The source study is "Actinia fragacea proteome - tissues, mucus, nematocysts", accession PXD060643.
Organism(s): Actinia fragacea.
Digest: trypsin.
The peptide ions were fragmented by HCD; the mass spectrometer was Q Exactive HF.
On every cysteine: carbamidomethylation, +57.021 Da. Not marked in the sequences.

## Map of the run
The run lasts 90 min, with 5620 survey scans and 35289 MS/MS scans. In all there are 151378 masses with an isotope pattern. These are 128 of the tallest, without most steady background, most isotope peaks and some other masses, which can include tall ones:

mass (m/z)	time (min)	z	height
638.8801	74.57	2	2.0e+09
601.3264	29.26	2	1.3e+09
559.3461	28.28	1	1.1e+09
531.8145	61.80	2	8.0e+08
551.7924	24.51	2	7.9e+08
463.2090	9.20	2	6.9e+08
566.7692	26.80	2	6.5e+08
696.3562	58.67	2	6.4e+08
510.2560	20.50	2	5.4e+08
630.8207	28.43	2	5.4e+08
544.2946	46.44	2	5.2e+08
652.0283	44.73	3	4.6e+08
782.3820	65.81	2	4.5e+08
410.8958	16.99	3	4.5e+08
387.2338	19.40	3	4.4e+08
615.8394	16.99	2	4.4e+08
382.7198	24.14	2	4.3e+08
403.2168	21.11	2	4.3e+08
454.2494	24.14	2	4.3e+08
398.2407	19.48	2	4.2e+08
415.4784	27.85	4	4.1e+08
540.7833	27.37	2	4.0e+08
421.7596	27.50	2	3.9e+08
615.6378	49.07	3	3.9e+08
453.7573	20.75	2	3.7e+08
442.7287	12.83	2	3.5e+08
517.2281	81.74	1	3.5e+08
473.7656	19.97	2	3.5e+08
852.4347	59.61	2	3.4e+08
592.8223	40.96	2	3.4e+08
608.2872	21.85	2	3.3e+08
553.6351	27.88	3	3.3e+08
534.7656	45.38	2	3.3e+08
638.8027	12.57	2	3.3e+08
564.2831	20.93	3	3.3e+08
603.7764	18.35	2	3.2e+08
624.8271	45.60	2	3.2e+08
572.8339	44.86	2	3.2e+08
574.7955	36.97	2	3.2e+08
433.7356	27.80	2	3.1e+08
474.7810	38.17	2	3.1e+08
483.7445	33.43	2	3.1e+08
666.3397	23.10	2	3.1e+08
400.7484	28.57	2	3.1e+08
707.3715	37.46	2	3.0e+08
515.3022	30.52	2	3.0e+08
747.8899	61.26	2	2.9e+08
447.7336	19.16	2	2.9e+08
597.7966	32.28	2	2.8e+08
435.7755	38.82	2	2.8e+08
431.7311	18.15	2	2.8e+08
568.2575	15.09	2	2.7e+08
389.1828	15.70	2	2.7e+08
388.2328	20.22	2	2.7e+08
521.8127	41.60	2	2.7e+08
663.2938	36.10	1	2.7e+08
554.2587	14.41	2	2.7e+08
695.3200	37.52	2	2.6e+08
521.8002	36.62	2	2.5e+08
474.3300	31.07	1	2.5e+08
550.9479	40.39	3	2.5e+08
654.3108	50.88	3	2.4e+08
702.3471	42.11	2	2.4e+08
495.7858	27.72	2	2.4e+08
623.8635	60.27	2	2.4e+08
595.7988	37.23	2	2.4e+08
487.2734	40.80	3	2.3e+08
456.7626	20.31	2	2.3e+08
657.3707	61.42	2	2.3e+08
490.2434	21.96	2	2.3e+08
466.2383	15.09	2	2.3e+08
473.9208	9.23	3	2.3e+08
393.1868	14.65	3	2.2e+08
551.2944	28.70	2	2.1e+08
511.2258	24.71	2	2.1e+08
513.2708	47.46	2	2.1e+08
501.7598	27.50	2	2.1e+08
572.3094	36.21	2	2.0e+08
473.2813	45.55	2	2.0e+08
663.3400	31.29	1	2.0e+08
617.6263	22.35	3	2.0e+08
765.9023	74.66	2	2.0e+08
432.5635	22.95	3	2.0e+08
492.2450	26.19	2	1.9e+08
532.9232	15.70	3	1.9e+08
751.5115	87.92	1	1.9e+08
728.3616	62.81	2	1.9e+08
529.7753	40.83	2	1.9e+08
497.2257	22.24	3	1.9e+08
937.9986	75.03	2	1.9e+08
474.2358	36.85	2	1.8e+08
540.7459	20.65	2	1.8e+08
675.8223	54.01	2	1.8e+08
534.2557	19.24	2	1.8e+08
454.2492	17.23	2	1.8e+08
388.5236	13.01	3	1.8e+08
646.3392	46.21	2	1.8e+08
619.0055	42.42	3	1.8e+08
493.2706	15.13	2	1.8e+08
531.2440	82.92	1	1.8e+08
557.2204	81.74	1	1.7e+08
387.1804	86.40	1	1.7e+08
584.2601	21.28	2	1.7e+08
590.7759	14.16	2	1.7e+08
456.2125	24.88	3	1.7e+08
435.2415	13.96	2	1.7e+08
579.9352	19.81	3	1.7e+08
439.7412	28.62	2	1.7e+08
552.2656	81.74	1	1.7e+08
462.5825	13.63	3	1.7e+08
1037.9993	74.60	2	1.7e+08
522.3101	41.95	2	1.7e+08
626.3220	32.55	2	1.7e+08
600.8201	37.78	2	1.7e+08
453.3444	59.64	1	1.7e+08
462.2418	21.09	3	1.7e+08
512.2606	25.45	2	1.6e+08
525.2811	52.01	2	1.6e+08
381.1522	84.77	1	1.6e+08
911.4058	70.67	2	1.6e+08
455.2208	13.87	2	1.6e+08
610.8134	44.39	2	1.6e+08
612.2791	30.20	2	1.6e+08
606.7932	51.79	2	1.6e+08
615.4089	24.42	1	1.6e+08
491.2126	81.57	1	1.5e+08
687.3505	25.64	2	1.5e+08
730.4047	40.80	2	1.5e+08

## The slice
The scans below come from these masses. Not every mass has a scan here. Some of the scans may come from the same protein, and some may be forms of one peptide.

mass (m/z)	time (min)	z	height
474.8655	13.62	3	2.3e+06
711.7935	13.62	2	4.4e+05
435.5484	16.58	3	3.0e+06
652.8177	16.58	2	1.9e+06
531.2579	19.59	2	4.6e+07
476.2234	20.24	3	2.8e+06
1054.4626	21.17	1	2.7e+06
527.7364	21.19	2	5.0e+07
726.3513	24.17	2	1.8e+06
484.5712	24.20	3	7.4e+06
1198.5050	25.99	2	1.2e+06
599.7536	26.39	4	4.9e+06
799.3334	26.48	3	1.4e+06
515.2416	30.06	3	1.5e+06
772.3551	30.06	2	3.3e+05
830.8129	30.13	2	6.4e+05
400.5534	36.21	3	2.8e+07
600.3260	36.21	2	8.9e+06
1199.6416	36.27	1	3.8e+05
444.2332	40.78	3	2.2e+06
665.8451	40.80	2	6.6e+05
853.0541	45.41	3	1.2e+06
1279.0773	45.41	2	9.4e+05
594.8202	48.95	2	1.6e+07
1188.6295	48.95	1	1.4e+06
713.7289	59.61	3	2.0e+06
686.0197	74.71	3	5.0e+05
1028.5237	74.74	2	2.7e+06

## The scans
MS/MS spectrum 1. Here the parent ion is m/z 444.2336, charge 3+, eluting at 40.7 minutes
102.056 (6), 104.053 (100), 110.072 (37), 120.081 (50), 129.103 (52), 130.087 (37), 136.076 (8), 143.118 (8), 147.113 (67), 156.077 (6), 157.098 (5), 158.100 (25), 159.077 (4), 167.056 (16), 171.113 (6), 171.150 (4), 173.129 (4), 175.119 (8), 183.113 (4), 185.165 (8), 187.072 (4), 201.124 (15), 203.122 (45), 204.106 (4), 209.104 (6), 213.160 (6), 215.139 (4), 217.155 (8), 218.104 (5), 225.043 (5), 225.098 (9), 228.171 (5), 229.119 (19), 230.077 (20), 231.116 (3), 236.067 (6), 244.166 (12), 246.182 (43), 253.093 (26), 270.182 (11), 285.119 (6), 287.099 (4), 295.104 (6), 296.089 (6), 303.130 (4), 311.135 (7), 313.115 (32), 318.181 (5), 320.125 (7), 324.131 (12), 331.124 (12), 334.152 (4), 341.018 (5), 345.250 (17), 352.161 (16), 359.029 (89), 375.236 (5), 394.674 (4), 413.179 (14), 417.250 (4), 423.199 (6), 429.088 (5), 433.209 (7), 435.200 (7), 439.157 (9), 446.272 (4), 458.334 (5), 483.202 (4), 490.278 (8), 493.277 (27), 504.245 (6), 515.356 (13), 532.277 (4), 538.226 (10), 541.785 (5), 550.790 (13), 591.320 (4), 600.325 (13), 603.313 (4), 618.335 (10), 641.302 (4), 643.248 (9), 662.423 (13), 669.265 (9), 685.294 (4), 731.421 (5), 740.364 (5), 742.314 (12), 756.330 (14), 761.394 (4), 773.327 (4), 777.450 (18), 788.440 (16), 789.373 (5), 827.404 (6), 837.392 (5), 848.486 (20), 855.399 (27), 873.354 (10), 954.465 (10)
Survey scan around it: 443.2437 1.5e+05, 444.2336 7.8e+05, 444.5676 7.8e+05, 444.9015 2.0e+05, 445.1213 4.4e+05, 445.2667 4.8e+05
Peak annotations: 147.113 y1; 246.182 y2; 345.250 y3; 173.129 y3^2+; 458.334 y4; 515.356 y5; 662.423 y6; 777.450 y7; 848.486 y8; 493.277 y9^2+; 550.790 y10^2+; 600.325 y11^2+; 231.116 b2; 483.202 b4; 669.265 b6; 873.354 b8; 129.103 y1-H2O; 130.087 y1-NH3; 228.171 y2-H2O; 541.785 y10-H2O^2+; 591.320 y11-H2O^2+; 203.122 a2; 143.118 internal GL-CO; 159.077 internal AD-CO; 171.113 internal GL; 185.165 internal LV-CO; 187.072 internal AD; 209.104 internal HA; 213.160 internal LV; 225.098 internal DH-CO; 253.093 internal DH; 270.182 internal GLV; 318.181 internal FGL; 320.125 internal DFG; 324.131 internal DHA; 352.161 internal VDH; 417.250 internal FGLV; 423.199 internal VDHA; 433.209 internal DFGL; 439.157 internal DHAD; 104.053 imm(M); 110.072 imm(H); 120.081 imm(F)
Putative IDs:
#1 MVDHADFGLVVK: high, 99%

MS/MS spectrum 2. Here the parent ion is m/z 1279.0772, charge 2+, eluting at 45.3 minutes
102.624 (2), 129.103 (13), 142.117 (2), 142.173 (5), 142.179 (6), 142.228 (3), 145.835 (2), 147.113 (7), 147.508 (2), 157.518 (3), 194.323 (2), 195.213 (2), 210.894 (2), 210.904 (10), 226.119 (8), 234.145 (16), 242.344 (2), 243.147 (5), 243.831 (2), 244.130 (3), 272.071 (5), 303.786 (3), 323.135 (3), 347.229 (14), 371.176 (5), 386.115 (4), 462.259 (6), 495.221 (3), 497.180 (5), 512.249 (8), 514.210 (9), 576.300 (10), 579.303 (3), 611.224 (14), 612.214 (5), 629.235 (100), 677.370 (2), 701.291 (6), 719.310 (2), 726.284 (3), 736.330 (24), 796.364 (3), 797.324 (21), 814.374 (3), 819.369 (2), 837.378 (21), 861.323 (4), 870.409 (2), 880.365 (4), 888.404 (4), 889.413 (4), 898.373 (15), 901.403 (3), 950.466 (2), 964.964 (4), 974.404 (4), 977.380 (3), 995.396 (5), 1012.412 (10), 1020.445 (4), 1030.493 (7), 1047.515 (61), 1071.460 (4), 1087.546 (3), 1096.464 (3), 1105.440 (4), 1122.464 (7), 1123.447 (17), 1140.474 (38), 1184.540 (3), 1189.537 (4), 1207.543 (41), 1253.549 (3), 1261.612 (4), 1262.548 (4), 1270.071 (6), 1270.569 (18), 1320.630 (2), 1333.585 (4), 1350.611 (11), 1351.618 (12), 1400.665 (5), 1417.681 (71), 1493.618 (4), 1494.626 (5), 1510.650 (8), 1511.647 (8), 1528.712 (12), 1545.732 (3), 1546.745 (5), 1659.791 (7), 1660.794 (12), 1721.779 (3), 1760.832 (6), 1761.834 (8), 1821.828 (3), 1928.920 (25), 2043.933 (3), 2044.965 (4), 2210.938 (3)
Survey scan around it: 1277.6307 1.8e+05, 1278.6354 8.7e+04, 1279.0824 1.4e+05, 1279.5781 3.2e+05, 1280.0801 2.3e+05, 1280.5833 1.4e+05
Peak annotations: 147.113 y1; 234.145 y2; 347.229 y3; 462.259 y4; 576.300 y5; 736.330 y6; 837.378 y7; 950.466 y8; 1047.515 y9; 1207.543 y10; 1320.630 y11; 1417.681 y12; 1545.732 y13; 1659.791 y14; 1760.832 y15; 1928.920 y17; 964.964 y17^2+; 2043.933 y18; 272.071 b2; 386.115 b3; 514.210 b4; 629.235 b5; 726.284 b6; 797.324 b7; 898.373 b8; 1012.412 b9; 1140.474 b10; 1350.611 b12; 1510.650 b13; 1821.828 b16; 2210.938 b19; 129.103 y1-H2O; 719.310 y6-NH3; 819.369 y7-H2O; 1030.493 y9-NH3; 1189.537 y10-H2O; 1400.665 y12-NH3; 1528.712 y13-NH3; 497.180 b4-NH3; 611.224 b5-H2O; 612.214 b5-NH3; 880.365 b8-H2O; 995.396 b9-NH3; 1122.464 b10-H2O; 1123.447 b10-NH3; 1333.585 b12-NH3; 1493.618 b13-NH3; 1270.071 prec-H2O^2+; 1270.569 prec-NH3^2+; 226.119 internal QP; 243.147 internal NK; 244.130 internal KD; 371.176 internal PIC; 512.249 internal PATNQ; 701.291 internal PLTCND; 1351.618 b12 isotope; 1494.626 b13-NH3 isotope; 1511.647 b13 isotope; 1546.745 y13 isotope; 1660.794 y14 isotope; 1761.834 y15 isotope
Putative IDs:
#1 (pyro)-QCNKDPATNQPICPLTCNDLSK: high, 99%

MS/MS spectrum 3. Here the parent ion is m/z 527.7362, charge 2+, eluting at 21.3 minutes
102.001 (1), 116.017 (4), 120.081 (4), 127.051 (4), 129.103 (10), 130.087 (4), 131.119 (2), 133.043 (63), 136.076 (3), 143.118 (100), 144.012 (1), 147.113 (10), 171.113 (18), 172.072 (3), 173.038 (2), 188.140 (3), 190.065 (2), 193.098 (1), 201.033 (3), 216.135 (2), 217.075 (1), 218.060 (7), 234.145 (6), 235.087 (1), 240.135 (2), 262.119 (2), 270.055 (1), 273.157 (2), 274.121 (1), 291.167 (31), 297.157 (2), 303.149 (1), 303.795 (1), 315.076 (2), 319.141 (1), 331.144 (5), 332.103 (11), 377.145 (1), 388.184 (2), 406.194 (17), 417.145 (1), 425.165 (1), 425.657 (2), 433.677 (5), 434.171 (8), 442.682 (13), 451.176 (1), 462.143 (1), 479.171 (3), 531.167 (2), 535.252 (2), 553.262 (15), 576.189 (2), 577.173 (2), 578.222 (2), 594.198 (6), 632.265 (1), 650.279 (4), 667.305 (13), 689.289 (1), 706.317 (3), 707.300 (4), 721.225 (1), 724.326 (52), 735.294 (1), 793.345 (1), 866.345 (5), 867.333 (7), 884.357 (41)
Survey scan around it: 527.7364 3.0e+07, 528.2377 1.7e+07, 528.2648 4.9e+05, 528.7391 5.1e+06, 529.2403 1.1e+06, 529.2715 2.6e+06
Peak annotations: 147.113 y1; 234.145 y2; 291.167 y3; 406.194 y4; 553.262 y5; 667.305 y6; 724.326 y7; 884.357 y8; 442.682 y8^2+; 171.113 b2; 331.144 b3; 129.103 y1-H2O; 130.087 y1-NH3; 216.135 y2-H2O; 273.157 y3-H2O; 388.184 y4-H2O; 535.252 y5-H2O; 650.279 y6-NH3; 706.317 y7-H2O; 707.300 y7-NH3; 866.345 y8-H2O; 867.333 y8-NH3; 433.677 y8-H2O^2+; 434.171 y8-NH3^2+; 143.118 a2; 303.149 a3; 172.072 internal GN; 190.065 internal CG-CO; 218.060 internal CG; 262.119 internal NF; 274.121 internal LC; 319.141 internal GNF; 332.103 internal CGN; 377.145 internal NFD; 479.171 internal CGNF; 120.081 imm(F); 133.043 imm(C(cam))
Putative IDs:
#1 GLCGNFDGSK: high, 99%

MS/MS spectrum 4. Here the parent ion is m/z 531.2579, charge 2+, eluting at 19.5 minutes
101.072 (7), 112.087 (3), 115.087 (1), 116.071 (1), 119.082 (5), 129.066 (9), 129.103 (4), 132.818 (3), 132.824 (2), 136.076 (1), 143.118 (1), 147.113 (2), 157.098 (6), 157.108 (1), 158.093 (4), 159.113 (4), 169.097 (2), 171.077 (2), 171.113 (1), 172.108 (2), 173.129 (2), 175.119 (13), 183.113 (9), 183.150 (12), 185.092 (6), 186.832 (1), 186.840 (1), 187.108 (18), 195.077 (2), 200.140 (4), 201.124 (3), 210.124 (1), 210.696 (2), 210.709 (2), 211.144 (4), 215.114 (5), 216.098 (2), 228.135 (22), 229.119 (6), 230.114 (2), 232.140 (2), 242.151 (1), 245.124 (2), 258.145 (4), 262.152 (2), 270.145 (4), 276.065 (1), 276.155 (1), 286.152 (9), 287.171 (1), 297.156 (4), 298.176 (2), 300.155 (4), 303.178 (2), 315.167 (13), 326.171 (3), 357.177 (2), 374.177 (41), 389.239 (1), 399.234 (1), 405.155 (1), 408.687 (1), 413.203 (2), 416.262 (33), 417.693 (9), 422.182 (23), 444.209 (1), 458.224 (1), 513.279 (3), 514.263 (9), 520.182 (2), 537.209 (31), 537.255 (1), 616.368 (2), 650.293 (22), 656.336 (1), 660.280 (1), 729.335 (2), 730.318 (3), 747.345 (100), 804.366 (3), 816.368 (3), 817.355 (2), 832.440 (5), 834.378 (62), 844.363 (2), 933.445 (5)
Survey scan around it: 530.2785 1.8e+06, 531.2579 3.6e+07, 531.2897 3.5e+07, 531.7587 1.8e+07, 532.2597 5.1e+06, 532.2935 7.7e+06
Peak annotations: 175.119 y1; 262.152 y2; 422.182 y3; 537.209 y4; 650.293 y5; 747.345 y6; 374.177 y6^2+; 834.378 y7; 417.693 y7^2+; 933.445 y8; 129.066 b2; 228.135 b3; 315.167 b4; 157.108 y1-H2O; 158.093 y1-NH3; 245.124 y2-NH3; 405.155 y3-NH3; 520.182 y4-NH3; 729.335 y6-H2O; 730.318 y6-NH3; 816.368 y7-H2O; 817.355 y7-NH3; 408.687 y7-H2O^2+; 458.224 y8-H2O^2+; 210.124 b3-H2O; 297.156 b4-H2O; 101.072 a2; 200.140 a3; 287.171 a4; 143.118 internal AV-CO; 157.098 internal SP-CO; 159.113 internal VS-CO; 169.097 internal VS-H2O; 171.113 internal AV; 183.150 internal PI-CO; 185.092 internal SP; 187.108 internal VS; 201.124 internal ID-CO; 211.144 internal PI; 229.119 internal ID; 258.145 internal AVS; 276.065 internal DC; 298.176 internal SPI; 326.171 internal PID; 413.203 internal SPID; 112.087 imm(R-NH3)
Putative IDs:
#1 GAVSPIDCSR: high, 99%

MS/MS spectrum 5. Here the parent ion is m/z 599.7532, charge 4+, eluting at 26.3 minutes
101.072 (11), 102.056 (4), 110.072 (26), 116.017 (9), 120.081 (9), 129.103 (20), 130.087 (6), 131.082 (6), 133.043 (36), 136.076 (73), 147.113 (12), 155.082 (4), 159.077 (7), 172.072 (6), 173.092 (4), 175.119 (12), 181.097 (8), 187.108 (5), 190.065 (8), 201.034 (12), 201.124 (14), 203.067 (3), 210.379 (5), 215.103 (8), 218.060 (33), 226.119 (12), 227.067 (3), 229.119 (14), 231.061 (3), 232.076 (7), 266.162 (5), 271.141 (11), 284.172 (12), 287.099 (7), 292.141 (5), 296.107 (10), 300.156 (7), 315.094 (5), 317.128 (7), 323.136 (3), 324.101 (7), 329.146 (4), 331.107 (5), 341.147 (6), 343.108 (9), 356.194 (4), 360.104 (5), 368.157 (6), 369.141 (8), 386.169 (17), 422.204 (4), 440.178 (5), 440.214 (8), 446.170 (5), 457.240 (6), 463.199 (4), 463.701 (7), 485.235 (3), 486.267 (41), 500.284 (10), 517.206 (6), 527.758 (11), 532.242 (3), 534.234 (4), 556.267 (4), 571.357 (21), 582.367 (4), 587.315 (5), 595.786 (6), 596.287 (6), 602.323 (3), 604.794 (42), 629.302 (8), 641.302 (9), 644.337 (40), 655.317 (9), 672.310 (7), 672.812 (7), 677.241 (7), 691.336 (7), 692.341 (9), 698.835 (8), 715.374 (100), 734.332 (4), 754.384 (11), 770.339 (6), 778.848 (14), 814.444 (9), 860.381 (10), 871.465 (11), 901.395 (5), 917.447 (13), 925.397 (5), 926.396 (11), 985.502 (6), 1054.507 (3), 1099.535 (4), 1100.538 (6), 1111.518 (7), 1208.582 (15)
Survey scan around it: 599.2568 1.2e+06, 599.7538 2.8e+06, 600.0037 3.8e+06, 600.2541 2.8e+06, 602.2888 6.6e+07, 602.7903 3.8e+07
Peak annotations: 147.113 y1; 284.172 y2; 641.302 y5; 754.384 y6; 917.447 y7; 1054.507 y8; 527.758 y8^2+; 1111.518 y9; 556.267 y9^2+; 1208.582 y10; 604.794 y10^2+; 655.317 y11^2+; 698.835 y12^2+; 778.848 y13^2+; 860.381 y14^2+; 218.060 b2; 317.128 b3; 446.170 b4; 517.206 b5; 677.241 b6; 129.103 y1-H2O; 130.087 y1-NH3; 266.162 y2-H2O; 595.786 y10-H2O^2+; 596.287 y10-NH3^2+; 770.339 y13-NH3^2+; 190.065 a2; 292.141 internal PGH; 300.156 internal VEA; 102.056 imm(E); 110.072 imm(H); 133.043 imm(C(cam)); 136.076 imm(Y)
Putative IDs:
#1 GCVEACYCSTPGHYLNNEHK: high, 99%

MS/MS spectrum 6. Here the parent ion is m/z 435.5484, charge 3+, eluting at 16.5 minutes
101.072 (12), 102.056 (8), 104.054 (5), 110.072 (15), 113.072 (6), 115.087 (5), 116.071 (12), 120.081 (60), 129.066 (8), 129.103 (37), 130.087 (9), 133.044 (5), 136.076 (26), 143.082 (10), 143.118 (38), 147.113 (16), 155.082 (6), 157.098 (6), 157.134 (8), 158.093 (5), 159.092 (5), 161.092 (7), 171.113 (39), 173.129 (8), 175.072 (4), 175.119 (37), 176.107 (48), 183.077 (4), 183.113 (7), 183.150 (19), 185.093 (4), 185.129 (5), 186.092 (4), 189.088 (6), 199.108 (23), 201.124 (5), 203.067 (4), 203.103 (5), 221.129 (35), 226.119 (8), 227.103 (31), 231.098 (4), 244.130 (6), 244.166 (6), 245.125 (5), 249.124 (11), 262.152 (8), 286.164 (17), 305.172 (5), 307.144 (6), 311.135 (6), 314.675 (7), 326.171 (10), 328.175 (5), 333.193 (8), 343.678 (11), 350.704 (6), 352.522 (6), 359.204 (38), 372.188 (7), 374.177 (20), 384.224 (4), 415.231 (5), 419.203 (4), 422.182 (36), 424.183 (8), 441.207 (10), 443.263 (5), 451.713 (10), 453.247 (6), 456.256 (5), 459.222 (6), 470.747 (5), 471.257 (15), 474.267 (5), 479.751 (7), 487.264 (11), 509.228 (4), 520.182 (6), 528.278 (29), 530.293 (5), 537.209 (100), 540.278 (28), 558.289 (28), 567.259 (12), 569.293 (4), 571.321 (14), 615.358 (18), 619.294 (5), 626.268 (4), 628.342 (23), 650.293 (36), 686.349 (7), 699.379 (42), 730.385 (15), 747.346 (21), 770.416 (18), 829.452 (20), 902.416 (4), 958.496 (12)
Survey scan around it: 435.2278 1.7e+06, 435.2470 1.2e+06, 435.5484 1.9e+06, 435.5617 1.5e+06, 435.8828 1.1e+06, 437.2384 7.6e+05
Against scan 4, the neutral mass is about 243.12 Da heavier. Recurring here: scan 4's y1, y2, y3, y4, y5, y6 and y6^2+. Shifted by that mass: scan 4's b2 to 372.188 (b4 here), b3 to 471.257 (b5 here), b4 to 558.289 (b6 here).
Peak annotations: 175.119 y1; 262.152 y2; 422.182 y3; 537.209 y4; 650.293 y5; 747.346 y6; 374.177 y6^2+; 244.130 b2; 372.188 b4; 471.257 b5; 558.289 b6; 328.175 b7^2+; 158.093 y1-NH3; 245.125 y2-NH3; 520.182 y4-NH3; 226.119 b2-H2O; 227.103 b2-NH3; 453.247 b5-H2O; 540.278 b6-H2O; 443.263 a5; 530.293 a6; 326.171 internal PID; 133.044 imm(C(cam))
Putative IDs:
#1 DKGAVSPIDCSR: high, 98%

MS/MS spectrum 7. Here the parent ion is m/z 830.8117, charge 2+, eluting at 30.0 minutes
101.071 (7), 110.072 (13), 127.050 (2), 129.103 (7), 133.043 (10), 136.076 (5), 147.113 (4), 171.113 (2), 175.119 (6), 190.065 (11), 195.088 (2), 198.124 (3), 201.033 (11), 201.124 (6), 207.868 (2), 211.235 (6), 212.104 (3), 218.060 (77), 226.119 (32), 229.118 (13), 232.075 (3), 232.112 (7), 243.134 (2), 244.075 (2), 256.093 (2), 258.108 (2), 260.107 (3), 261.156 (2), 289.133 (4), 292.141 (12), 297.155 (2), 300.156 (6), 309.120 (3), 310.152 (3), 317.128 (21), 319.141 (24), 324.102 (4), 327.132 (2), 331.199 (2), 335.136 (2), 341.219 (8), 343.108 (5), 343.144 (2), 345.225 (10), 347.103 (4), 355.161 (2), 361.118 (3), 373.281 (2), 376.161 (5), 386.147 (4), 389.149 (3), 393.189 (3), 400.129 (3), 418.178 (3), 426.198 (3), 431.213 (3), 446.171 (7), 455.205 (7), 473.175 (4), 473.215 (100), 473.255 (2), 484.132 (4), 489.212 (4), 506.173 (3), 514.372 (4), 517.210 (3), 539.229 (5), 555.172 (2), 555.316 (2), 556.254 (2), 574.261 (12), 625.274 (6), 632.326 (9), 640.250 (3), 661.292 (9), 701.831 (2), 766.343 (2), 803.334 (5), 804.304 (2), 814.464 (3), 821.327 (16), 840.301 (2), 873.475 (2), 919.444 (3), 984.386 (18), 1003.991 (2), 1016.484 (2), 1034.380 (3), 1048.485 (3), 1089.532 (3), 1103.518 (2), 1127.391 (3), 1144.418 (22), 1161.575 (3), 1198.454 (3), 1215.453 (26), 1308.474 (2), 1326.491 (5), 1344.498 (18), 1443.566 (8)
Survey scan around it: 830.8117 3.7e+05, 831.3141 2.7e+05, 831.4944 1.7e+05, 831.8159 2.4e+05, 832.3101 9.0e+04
Compared with scan 5, the neutral mass is about 735.37 Da lighter. Recurring here: scan 5's b2, b3, b4 and b5. Moved by the same mass: scan 5's y8 to 319.141 (y2 here), y10 to 473.215 (y4 here).
Peak annotations: 319.141 y2; 376.161 y3; 473.215 y4; 574.261 y5; 661.292 y6; 821.327 y7; 984.386 y8; 1144.418 y9; 1215.453 y10; 1344.498 y11; 1443.566 y12; 218.060 b2; 317.128 b3; 446.171 b4; 517.210 b5; 840.301 b7; 455.205 y4-H2O; 556.254 y5-H2O; 1326.491 y11-H2O; 190.065 a2; 289.133 a3; 418.178 a4; 489.212 a5; 195.088 internal GH; 201.124 internal VE-CO; 229.118 internal VE; 232.075 internal AC; 232.112 internal CV-CO; 260.107 internal CV; 292.141 internal PGH; 300.156 internal VEA; 324.102 internal CY; 343.108 internal EAC-H2O; 361.118 internal EAC; 389.149 internal CVE; 393.189 internal TPGH; 484.132 internal CYC; 555.172 internal ACYC; 110.072 imm(H); 133.043 imm(C(cam)); 136.076 imm(Y)
Putative IDs:
#1 GCVEACYCSTPGHY: high, 99%

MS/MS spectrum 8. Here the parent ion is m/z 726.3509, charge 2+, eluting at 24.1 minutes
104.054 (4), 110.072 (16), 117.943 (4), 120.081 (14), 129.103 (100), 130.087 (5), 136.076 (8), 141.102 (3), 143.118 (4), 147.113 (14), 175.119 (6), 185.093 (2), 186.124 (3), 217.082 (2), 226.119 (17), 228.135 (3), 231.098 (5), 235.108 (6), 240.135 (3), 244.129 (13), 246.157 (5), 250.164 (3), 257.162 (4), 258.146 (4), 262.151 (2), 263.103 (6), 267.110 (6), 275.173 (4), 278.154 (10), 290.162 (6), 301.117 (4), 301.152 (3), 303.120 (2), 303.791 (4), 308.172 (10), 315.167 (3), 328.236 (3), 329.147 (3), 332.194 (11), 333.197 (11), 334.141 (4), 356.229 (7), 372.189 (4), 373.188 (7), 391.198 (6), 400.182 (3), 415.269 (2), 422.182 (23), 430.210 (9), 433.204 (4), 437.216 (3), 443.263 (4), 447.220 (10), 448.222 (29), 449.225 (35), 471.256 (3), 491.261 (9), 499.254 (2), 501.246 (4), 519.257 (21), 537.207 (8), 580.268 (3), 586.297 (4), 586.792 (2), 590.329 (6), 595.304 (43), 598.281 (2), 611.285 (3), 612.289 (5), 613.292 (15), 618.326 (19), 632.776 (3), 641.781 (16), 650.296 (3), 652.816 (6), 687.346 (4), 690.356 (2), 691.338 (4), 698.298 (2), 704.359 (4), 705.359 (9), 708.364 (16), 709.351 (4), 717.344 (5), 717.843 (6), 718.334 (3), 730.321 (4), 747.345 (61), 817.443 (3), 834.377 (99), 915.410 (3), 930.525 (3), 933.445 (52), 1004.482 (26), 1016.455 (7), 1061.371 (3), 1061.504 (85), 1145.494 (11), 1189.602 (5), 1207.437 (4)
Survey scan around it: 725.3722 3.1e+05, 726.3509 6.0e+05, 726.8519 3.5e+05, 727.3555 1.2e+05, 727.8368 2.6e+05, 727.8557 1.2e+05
Compared with scan 6, this peptide measures about 147.06 Da heavier. The peaks in common include scan 6's y1, y2, y3, y4, y5 and y6. Moved by the same mass: that scan's b2 to 391.198 (b3 here), b4 to 519.257 (b5 here), b5 to 618.326 (b6 here), b6 to 705.359 (b7 here).
Peak annotations: 175.119 y1; 262.151 y2; 422.182 y3; 537.207 y4; 650.296 y5; 747.345 y6; 834.377 y7; 933.445 y8; 1004.482 y9; 1061.504 y10; 1189.602 y11; 595.304 y11^2+; 652.816 y12^2+; 263.103 b2; 391.198 b3; 448.222 b4; 519.257 b5; 618.326 b6; 705.359 b7; 730.321 y6-NH3; 586.297 y11-H2O^2+; 586.792 y11-NH3^2+; 373.188 b3-H2O; 430.210 b4-H2O; 501.246 b5-H2O; 301.152 b6-NH3^2+; 687.346 b7-H2O; 235.108 a2; 491.261 a5; 590.329 a6; 717.344 prec-H2O^2+; 717.843 prec-NH3^2+; 185.093 internal SP; 186.124 internal KG; 228.135 internal GAV; 240.135 internal AVS-H2O; 244.129 internal DK; 257.162 internal KGA; 258.146 internal AVS; 315.167 internal GAVS; 356.229 internal KGAV; 372.189 internal DKGA; 120.081 imm(F)
Putative IDs:
#1 FDKGAVSPIDCSR: high, 99%

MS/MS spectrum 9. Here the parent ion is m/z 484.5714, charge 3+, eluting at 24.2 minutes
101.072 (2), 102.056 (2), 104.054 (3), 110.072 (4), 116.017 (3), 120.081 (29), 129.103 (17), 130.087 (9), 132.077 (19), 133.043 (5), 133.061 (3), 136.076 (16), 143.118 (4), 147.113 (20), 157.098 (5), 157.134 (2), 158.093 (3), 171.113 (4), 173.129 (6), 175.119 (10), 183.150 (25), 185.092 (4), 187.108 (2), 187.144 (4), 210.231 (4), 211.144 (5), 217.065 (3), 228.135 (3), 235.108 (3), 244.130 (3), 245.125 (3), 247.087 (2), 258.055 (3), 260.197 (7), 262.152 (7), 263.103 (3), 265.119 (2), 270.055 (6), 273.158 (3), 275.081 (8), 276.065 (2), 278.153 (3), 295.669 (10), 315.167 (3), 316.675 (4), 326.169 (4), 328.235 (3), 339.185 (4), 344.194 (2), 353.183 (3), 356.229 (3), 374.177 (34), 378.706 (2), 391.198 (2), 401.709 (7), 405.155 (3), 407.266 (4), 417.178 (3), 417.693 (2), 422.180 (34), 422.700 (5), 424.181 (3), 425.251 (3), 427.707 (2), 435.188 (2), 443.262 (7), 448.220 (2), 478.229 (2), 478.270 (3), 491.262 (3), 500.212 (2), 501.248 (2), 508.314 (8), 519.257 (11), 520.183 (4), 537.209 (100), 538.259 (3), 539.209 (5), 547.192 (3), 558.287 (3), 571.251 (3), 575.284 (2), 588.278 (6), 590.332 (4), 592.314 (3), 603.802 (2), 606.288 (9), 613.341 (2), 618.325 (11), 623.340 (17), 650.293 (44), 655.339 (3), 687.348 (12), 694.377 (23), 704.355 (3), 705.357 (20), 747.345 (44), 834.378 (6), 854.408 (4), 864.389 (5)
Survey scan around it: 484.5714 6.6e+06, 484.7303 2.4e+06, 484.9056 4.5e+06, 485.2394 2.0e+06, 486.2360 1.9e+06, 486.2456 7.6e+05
The same neutral mass as scan 8, at another charge and at about the same time. The peaks in common include scan 8's b7, y1, y2, y3, y4, y5, y6 and y7.
Peak annotations: 175.119 y1; 262.152 y2; 422.180 y3; 537.209 y4; 650.293 y5; 747.345 y6; 374.177 y6^2+; 834.378 y7; 417.693 y7^2+; 263.103 b2; 391.198 b3; 448.220 b4; 519.257 b5; 618.325 b6; 705.357 b7; 353.183 b7^2+; 401.709 b8^2+; 158.093 y1-NH3; 245.125 y2-NH3; 405.155 y3-NH3; 520.183 y4-NH3; 501.248 b5-H2O; 687.348 b7-H2O; 235.108 a2; 491.262 a5; 590.332 a6; 143.118 internal AV-CO; 157.098 internal SP-CO; 171.113 internal AV; 183.150 internal PI-CO; 185.092 internal SP; 187.108 internal VS; 211.144 internal PI; 228.135 internal GAV; 244.130 internal DK; 276.065 internal DC; 315.167 internal GAVS; 326.169 internal PID; 356.229 internal KGAV; 120.081 imm(F); 133.043 imm(C(cam))
Putative IDs:
#1 FDKGAVSPIDCSR: high, 99%

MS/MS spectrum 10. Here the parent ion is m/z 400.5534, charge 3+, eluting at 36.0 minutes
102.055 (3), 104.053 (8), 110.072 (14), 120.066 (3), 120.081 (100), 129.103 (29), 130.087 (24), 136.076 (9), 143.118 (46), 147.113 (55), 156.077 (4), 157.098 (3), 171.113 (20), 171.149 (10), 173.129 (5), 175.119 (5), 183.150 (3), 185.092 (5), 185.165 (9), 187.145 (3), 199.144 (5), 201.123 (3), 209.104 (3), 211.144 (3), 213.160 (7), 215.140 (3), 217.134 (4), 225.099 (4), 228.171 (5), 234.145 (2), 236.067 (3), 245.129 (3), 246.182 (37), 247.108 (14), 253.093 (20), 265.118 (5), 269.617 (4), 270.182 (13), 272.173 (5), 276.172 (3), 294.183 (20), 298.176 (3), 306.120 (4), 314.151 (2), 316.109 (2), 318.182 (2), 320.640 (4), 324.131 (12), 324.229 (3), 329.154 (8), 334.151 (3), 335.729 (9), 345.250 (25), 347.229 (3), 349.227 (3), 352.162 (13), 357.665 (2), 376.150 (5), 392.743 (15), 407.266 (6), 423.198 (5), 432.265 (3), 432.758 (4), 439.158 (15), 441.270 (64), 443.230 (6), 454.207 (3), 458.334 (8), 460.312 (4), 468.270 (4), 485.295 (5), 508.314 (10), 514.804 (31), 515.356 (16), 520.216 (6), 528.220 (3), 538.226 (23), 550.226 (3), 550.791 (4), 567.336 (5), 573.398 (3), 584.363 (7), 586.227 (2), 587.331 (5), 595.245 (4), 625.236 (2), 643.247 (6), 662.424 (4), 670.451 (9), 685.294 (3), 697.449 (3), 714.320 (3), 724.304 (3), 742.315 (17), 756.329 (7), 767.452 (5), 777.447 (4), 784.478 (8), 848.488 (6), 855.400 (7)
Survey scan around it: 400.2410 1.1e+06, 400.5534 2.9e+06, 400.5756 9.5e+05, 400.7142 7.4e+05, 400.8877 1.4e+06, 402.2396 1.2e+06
Compared with scan 1, this peptide measures about 131.04 Da lighter. The peaks in common include scan 1's y3, y3^2+, y4, y5, y6, y7, y8 and y10^2+. Moved by the same mass: that scan's b4 to 352.162 (b3 here), b6 to 538.226 (b5 here), b8 to 742.315 (b7 here).
Peak annotations: 147.113 y1; 246.182 y2; 345.250 y3; 173.129 y3^2+; 458.334 y4; 515.356 y5; 662.424 y6; 777.447 y7; 848.488 y8; 550.791 y10^2+; 352.162 b3; 423.198 b4; 538.226 b5; 269.617 b5^2+; 685.294 b6; 742.315 b7; 855.400 b8; 129.103 y1-H2O; 130.087 y1-NH3; 228.171 y2-H2O; 334.151 b3-H2O; 520.216 b5-H2O; 724.304 b7-H2O; 714.320 a7; 270.182 internal GLV; 318.182 internal FGL; 324.131 internal DHA; 439.158 internal DHAD; 110.072 imm(H); 120.081 imm(F)
Putative IDs:
#1 VDHADFGLVVK: high, 99%

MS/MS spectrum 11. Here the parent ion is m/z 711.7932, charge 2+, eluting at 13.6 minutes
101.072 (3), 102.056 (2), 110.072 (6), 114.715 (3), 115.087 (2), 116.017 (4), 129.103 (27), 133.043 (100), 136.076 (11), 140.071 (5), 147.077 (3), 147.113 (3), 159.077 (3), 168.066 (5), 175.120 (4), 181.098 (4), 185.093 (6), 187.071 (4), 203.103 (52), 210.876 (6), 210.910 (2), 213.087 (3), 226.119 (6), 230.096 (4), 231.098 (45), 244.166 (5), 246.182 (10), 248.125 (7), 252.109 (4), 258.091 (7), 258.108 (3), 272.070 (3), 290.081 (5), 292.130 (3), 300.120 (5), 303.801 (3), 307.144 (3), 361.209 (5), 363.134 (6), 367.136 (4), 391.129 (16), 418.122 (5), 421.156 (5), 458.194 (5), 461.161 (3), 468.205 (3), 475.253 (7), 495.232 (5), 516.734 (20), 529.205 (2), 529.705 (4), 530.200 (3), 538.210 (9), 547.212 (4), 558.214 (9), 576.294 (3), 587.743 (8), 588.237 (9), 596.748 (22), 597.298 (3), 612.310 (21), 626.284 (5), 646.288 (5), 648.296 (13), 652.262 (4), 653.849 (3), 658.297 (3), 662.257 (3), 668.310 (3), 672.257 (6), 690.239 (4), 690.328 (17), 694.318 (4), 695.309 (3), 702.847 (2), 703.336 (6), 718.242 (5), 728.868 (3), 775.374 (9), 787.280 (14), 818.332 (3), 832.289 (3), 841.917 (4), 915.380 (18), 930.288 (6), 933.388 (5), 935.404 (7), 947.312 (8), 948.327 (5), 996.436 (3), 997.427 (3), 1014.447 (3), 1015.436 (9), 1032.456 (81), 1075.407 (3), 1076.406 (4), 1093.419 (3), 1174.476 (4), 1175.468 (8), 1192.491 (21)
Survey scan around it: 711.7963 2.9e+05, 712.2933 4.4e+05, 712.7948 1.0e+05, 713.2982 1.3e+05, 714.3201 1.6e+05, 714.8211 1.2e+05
Peak annotations: 246.182 y2; 361.209 y3; 475.253 y4; 612.310 y5; 775.374 y6; 935.404 y7; 468.205 y7^2+; 1032.456 y8; 516.734 y8^2+; 1192.491 y9; 596.748 y9^2+; 231.098 b2; 391.129 b3; 948.327 b7; 1014.447 y8-H2O; 1015.436 y8-NH3; 1174.476 y9-H2O; 1175.468 y9-NH3; 587.743 y9-H2O^2+; 588.237 y9-NH3^2+; 652.262 y10-H2O^2+; 213.087 b2-H2O; 203.103 a2; 363.134 a3; 230.096 internal CP-CO; 252.109 internal HN; 258.091 internal CP; 272.070 internal EC-H2O; 290.081 internal EC; 367.136 internal HND; 418.122 internal CPC; 421.156 internal PCY; 461.161 internal CYH; 495.232 internal HNDK; 530.200 internal YHND; 558.214 internal PCYH; 672.257 internal PCYHN; 787.280 internal PCYHND; 102.056 imm(E); 110.072 imm(H); 133.043 imm(C(cam)); 136.076 imm(Y)
Putative IDs:
#1 TECPCYHNDKV: high, 99%

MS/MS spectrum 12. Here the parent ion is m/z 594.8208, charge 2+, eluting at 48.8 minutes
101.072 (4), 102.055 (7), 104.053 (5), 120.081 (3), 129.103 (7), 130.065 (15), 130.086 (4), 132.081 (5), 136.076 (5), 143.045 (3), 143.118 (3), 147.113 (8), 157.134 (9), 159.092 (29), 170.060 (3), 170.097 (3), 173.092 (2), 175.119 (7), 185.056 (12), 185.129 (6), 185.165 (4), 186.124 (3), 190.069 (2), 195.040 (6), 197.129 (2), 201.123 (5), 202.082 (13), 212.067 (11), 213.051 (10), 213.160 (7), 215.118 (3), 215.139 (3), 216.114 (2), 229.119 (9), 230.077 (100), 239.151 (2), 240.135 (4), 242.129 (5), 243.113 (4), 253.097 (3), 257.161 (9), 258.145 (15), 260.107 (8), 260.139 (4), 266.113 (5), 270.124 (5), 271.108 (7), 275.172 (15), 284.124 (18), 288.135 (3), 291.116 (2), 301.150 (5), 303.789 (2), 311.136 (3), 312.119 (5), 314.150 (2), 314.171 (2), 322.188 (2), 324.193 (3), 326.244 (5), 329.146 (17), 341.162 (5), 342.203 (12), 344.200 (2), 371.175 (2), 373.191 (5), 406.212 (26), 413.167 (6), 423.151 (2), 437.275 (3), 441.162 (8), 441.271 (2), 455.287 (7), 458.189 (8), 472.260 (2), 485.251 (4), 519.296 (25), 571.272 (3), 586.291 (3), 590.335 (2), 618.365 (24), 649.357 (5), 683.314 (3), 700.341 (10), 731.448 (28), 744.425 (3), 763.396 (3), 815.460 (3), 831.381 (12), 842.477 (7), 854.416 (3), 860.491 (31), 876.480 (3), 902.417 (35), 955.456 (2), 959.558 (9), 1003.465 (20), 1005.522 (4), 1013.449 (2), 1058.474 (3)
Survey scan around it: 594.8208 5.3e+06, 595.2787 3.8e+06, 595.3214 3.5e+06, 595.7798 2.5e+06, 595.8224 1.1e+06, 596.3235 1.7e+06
Peak annotations: 147.113 y1; 275.172 y2; 406.212 y3; 519.296 y4; 618.365 y5; 731.448 y6; 860.491 y7; 959.558 y8; 230.077 b2; 329.146 b3; 458.189 b4; 571.272 b5; 129.103 y1-H2O; 130.086 y1-NH3; 257.161 y2-H2O; 258.145 y2-NH3; 842.477 y7-H2O; 212.067 b2-H2O; 213.051 b2-NH3; 311.136 b3-H2O; 312.119 b3-NH3; 441.162 b4-NH3; 202.082 a2; 301.150 a3; 185.165 internal IV-CO; 201.123 internal VE-CO; 213.160 internal IV; 229.119 internal VE; 260.107 internal MQ; 324.193 internal VEI-H2O; 326.244 internal IVL; 342.203 internal VEI; 344.200 internal VLM; 373.191 internal LMQ; 441.271 internal VEIV; 455.287 internal EIVL; 472.260 internal VLMQ; 101.072 imm(Q); 102.055 imm(E); 104.053 imm(M)
Putative IDs:
#1 DNVEIVLMQK: high, 99%

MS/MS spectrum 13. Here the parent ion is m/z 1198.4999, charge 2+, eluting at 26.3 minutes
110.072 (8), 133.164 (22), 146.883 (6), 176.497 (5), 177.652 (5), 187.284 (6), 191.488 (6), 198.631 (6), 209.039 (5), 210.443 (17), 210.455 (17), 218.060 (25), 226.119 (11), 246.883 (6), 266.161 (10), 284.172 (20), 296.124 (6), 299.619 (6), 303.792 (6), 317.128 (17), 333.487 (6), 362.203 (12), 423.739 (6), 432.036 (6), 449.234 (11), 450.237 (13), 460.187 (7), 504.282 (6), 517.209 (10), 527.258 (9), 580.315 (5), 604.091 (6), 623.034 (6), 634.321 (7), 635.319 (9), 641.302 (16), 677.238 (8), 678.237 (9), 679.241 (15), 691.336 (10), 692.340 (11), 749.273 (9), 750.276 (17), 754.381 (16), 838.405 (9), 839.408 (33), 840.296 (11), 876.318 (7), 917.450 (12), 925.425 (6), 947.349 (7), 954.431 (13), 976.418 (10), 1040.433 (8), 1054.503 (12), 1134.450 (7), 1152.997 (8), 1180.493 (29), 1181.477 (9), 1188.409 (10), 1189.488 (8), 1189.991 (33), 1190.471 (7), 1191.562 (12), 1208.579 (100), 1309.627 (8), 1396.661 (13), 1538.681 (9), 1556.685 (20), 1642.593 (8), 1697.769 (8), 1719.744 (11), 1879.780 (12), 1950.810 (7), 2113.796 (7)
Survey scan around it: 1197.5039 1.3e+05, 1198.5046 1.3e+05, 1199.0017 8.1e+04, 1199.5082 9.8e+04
The same neutral mass as scan 5, at another charge and at about the same time. Recurring here: that scan's b5, b6, y2, y5, y6, y7, y8 and y10.
Peak annotations: 284.172 y2; 527.258 y4; 641.302 y5; 754.381 y6; 917.450 y7; 1054.503 y8; 1208.579 y10; 1309.627 y11; 1396.661 y12; 1556.685 y13; 1719.744 y14; 1879.780 y15; 1950.810 y16; 1040.433 y17^2+; 218.060 b2; 317.128 b3; 517.209 b5; 677.238 b6; 840.296 b7; 1188.409 b10; 1642.593 b14; 266.161 y2-H2O; 1191.562 y10-NH3; 1538.681 y13-H2O; 1189.488 prec-H2O^2+; 1189.991 prec-NH3^2+; 460.187 internal CVEA; 110.072 imm(H)
Putative IDs:
#1 GCVEACYCSTPGHYLNNEHK: high, 99%

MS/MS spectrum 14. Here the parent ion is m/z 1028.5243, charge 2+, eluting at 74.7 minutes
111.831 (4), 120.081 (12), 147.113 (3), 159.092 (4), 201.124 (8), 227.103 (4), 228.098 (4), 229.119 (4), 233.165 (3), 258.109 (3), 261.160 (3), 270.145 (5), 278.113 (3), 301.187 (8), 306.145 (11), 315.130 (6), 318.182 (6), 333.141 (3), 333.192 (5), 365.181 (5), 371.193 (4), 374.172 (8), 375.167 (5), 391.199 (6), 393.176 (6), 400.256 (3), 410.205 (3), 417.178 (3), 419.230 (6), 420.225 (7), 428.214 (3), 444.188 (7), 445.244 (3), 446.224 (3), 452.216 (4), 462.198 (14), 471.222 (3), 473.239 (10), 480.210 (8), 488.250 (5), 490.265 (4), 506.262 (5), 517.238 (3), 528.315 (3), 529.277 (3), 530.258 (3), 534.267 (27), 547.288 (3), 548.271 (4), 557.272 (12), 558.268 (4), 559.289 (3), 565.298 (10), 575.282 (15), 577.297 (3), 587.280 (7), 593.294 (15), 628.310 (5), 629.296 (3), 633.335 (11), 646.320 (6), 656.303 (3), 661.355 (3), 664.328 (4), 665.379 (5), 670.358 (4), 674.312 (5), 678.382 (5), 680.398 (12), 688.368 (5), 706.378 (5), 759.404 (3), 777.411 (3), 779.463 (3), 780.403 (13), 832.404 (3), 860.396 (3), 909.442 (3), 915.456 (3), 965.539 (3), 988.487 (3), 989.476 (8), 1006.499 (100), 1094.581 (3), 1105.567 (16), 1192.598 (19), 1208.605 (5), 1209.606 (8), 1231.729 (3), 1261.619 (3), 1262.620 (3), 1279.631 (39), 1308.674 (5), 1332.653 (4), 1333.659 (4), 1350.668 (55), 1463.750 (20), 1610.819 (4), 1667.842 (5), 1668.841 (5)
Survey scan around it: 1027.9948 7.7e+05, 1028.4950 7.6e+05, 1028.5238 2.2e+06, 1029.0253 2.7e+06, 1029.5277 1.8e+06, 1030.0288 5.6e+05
Peak annotations: 147.113 y1; 333.192 y2; 420.225 y3; 534.267 y4; 633.335 y5; 780.403 y6; 909.442 y7; 1006.499 y8; 1105.567 y9; 1192.598 y10; 1279.631 y11; 1350.668 y12; 1463.750 y13; 1610.819 y14; 1667.842 y15; 201.124 b2; 446.224 b5; 593.294 b6; 706.378 b7; 777.411 b8; 517.238 y4-NH3; 988.487 y8-H2O; 989.476 y8-NH3; 1261.619 y11-H2O; 1332.653 y12-H2O; 270.145 b3-H2O; 371.193 b4-H2O; 428.214 b5-H2O; 575.282 b6-H2O; 688.368 b7-H2O; 759.404 b8-H2O; 565.298 a6; 678.382 a7; 227.103 internal PE; 233.165 internal FI-CO; 261.160 internal FI; 306.145 internal TGF; 318.182 internal GFI; 333.141 internal SSTG; 374.172 internal PEF; 393.176 internal STGF; 419.230 internal TGFI; 473.239 internal VPEF; 587.280 internal PEFVN; 674.312 internal PEFVNS; 120.081 imm(F); 159.092 imm(W); 1262.620 y11-H2O isotope; 1333.659 y12-H2O isotope; 1668.841 y15 isotope
Putative IDs:
#1 LSSTGFIASSVPEFVNSWK: high, 99%

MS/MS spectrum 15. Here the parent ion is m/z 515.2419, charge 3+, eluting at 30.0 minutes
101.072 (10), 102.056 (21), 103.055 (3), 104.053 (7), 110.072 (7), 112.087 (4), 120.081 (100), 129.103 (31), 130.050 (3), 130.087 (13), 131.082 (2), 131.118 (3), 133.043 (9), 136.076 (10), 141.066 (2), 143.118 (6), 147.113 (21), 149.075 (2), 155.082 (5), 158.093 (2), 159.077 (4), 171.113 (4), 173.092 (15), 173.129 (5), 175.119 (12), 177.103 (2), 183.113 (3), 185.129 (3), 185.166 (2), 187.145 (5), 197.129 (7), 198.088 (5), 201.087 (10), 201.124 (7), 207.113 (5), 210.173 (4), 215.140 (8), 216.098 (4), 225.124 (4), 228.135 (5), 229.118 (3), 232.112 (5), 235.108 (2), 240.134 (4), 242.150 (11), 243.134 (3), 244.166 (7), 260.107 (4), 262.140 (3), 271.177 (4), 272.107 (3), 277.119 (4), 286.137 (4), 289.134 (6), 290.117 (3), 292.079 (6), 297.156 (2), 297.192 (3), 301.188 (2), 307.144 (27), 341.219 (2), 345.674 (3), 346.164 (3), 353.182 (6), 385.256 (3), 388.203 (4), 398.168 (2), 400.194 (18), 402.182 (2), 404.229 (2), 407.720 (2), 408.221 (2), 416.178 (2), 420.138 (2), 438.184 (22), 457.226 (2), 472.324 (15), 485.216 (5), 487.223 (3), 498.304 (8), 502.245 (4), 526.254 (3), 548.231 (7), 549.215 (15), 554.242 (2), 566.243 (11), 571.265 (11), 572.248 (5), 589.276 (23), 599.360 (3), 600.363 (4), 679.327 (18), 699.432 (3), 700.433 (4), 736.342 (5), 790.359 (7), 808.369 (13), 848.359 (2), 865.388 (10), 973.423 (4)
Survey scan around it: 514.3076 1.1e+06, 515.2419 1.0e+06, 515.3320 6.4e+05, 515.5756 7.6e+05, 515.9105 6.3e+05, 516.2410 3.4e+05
Peak annotations: 147.113 y1; 307.144 y2; 438.184 y3; 566.243 y4; 679.327 y5; 808.369 y6; 289.134 b2; 388.203 b3; 502.245 b4; 589.276 b5; 736.342 b6; 865.388 b7; 129.103 y1-H2O; 130.087 y1-NH3; 290.117 y2-NH3; 548.231 y4-H2O; 549.215 y4-NH3; 790.359 y6-H2O; 272.107 b2-NH3; 485.216 b4-NH3; 571.265 b5-H2O; 572.248 b5-NH3; 286.137 b5-H2O^2+; 848.359 b7-NH3; 207.113 internal SF-CO; 215.140 internal EL-CO; 225.124 internal EL-H2O; 232.112 internal CV-CO; 235.108 internal SF; 242.150 internal LQ; 243.134 internal EL; 260.107 internal CV; 277.119 internal FE; 292.079 internal MC; 420.138 internal QMC; 101.072 imm(Q); 102.056 imm(E); 104.053 imm(M); 120.081 imm(F); 133.043 imm(C(cam))
Putative IDs:
#1 KCVNSFELQMCK: high, 99%

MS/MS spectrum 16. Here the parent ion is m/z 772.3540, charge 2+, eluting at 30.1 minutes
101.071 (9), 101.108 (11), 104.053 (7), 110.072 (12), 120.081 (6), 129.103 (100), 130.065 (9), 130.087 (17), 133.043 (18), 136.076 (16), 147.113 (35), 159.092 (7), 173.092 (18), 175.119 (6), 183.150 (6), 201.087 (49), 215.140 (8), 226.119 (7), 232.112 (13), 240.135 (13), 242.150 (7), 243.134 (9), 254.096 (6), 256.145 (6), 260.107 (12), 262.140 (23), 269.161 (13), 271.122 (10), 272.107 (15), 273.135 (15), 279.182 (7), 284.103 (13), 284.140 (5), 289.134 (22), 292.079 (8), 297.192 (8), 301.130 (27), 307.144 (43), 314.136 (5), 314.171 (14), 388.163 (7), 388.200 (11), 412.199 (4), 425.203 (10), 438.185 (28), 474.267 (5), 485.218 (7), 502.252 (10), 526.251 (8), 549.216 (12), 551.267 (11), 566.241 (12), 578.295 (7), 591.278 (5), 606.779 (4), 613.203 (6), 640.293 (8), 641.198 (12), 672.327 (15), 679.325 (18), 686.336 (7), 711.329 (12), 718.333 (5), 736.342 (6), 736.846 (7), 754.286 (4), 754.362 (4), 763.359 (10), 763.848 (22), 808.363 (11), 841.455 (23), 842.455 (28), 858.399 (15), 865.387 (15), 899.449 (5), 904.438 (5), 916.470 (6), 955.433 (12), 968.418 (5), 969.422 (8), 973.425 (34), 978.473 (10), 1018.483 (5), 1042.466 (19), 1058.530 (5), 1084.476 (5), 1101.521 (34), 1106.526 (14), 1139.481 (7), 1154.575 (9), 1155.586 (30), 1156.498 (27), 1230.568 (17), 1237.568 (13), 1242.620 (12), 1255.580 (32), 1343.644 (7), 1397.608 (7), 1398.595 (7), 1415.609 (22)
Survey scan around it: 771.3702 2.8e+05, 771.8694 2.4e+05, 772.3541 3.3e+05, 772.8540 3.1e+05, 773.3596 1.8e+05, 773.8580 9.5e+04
Same neutral mass as scan 15, in a different charge state and at about the same time. The peaks in common include scan 15's b6, b7, y1, y2, y3, y4, y5 and y6.
Peak annotations: 147.113 y1; 307.144 y2; 438.185 y3; 566.241 y4; 679.325 y5; 808.363 y6; 955.433 y7; 1042.466 y8; 1156.498 y9; 1255.580 y10; 1415.609 y11; 289.134 b2; 388.200 b3; 502.252 b4; 736.342 b6; 865.387 b7; 978.473 b8; 1106.526 b9; 1237.568 b10; 1397.608 b11; 129.103 y1-H2O; 130.087 y1-NH3; 549.216 y4-NH3; 1139.481 y9-NH3; 1398.595 y11-NH3; 271.122 b2-H2O; 272.107 b2-NH3; 485.218 b4-NH3; 718.333 b6-H2O; 101.108 a1; 763.359 prec-H2O^2+; 763.848 prec-NH3^2+; 101.071 imm(Q); 104.053 imm(M); 120.081 imm(F); 133.043 imm(C(cam))
Putative IDs:
#1 KCVNSFELQMCK: fairly high, 90%

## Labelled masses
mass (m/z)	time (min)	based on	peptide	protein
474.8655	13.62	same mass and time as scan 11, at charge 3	TECPCYHNDKV	Mucin-5AC-like (A0A6P8HLS4)
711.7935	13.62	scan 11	TECPCYHNDKV	Mucin-5AC-like (A0A6P8HLS4)
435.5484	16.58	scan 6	DKGAVSPIDCSR	Mucin-5AC-like (A0A6P8HLS4)
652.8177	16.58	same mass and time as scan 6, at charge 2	DKGAVSPIDCSR	Mucin-5AC-like (A0A6P8HLS4)
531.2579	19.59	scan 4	GAVSPIDCSR	Mucin-5AC-like (A0A6P8HLS4)
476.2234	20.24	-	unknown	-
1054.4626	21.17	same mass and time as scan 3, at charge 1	GLCGNFDGSK	Mucin-5AC-like (A0A6P8HLS4)
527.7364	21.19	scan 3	GLCGNFDGSK	Mucin-5AC-like (A0A6P8HLS4)
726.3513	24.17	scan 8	FDKGAVSPIDCSR	Mucin-5AC-like (A0A6P8HLS4)
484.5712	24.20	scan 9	FDKGAVSPIDCSR	Mucin-5AC-like (A0A6P8HLS4)
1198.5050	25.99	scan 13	GCVEACYCSTPGHYLNNEHK	Mucin-5AC-like (A0A6P8HLS4)
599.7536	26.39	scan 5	GCVEACYCSTPGHYLNNEHK	Mucin-5AC-like (A0A6P8HLS4)
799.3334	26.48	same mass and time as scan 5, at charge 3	GCVEACYCSTPGHYLNNEHK	Mucin-5AC-like (A0A6P8HLS4)
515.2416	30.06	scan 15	KCVNSFELQMCK	Mucin-5AC-like (A0A6P8HLS4)
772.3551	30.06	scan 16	KCVNSFELQMCK	Mucin-5AC-like (A0A6P8HLS4)
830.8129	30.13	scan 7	GCVEACYCSTPGHY	Mucin-5AC-like (A0A6P8HLS4)
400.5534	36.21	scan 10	VDHADFGLVVK	Mucin-5AC-like (A0A6P8HLS4)
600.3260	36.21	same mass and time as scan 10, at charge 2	VDHADFGLVVK	Mucin-5AC-like (A0A6P8HLS4)
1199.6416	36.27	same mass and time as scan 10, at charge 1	VDHADFGLVVK	Mucin-5AC-like (A0A6P8HLS4)
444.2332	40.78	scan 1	MVDHADFGLVVK	Mucin-5AC-like (A0A6P8HLS4)
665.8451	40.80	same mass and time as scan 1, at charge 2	MVDHADFGLVVK	Mucin-5AC-like (A0A6P8HLS4)
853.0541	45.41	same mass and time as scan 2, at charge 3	(pyro)-QCNKDPATNQPICPLTCNDLSK	Mucin-5AC-like (A0A6P8HLS4)
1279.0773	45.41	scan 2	(pyro)-QCNKDPATNQPICPLTCNDLSK	Mucin-5AC-like (A0A6P8HLS4)
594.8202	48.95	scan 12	DNVEIVLMQK	Mucin-5AC-like (A0A6P8HLS4)
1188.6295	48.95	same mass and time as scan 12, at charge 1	DNVEIVLMQK	Mucin-5AC-like (A0A6P8HLS4)
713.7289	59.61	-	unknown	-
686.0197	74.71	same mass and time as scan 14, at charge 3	LSSTGFIASSVPEFVNSWK	Mucin-5AC-like (A0A6P8HLS4)
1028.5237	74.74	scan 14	LSSTGFIASSVPEFVNSWK	Mucin-5AC-like (A0A6P8HLS4)

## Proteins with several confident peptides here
- Scans 1, 2, 3, 4, 5, 6, 7, 8, 9, 10, 11, 12, 13, 14, 15 and 16: 13 peptides of Mucin-5AC-like (LOC116293413, A0A6P8HLS4, Actinia tenebrosa). These scans cover residues 1206-1227, 1236-1255, 1260-1270, 1358-1370, 1419-1430, 1433-1444, 1453-1462, 1543-1552 and 1557-1575 of its 1848 residues.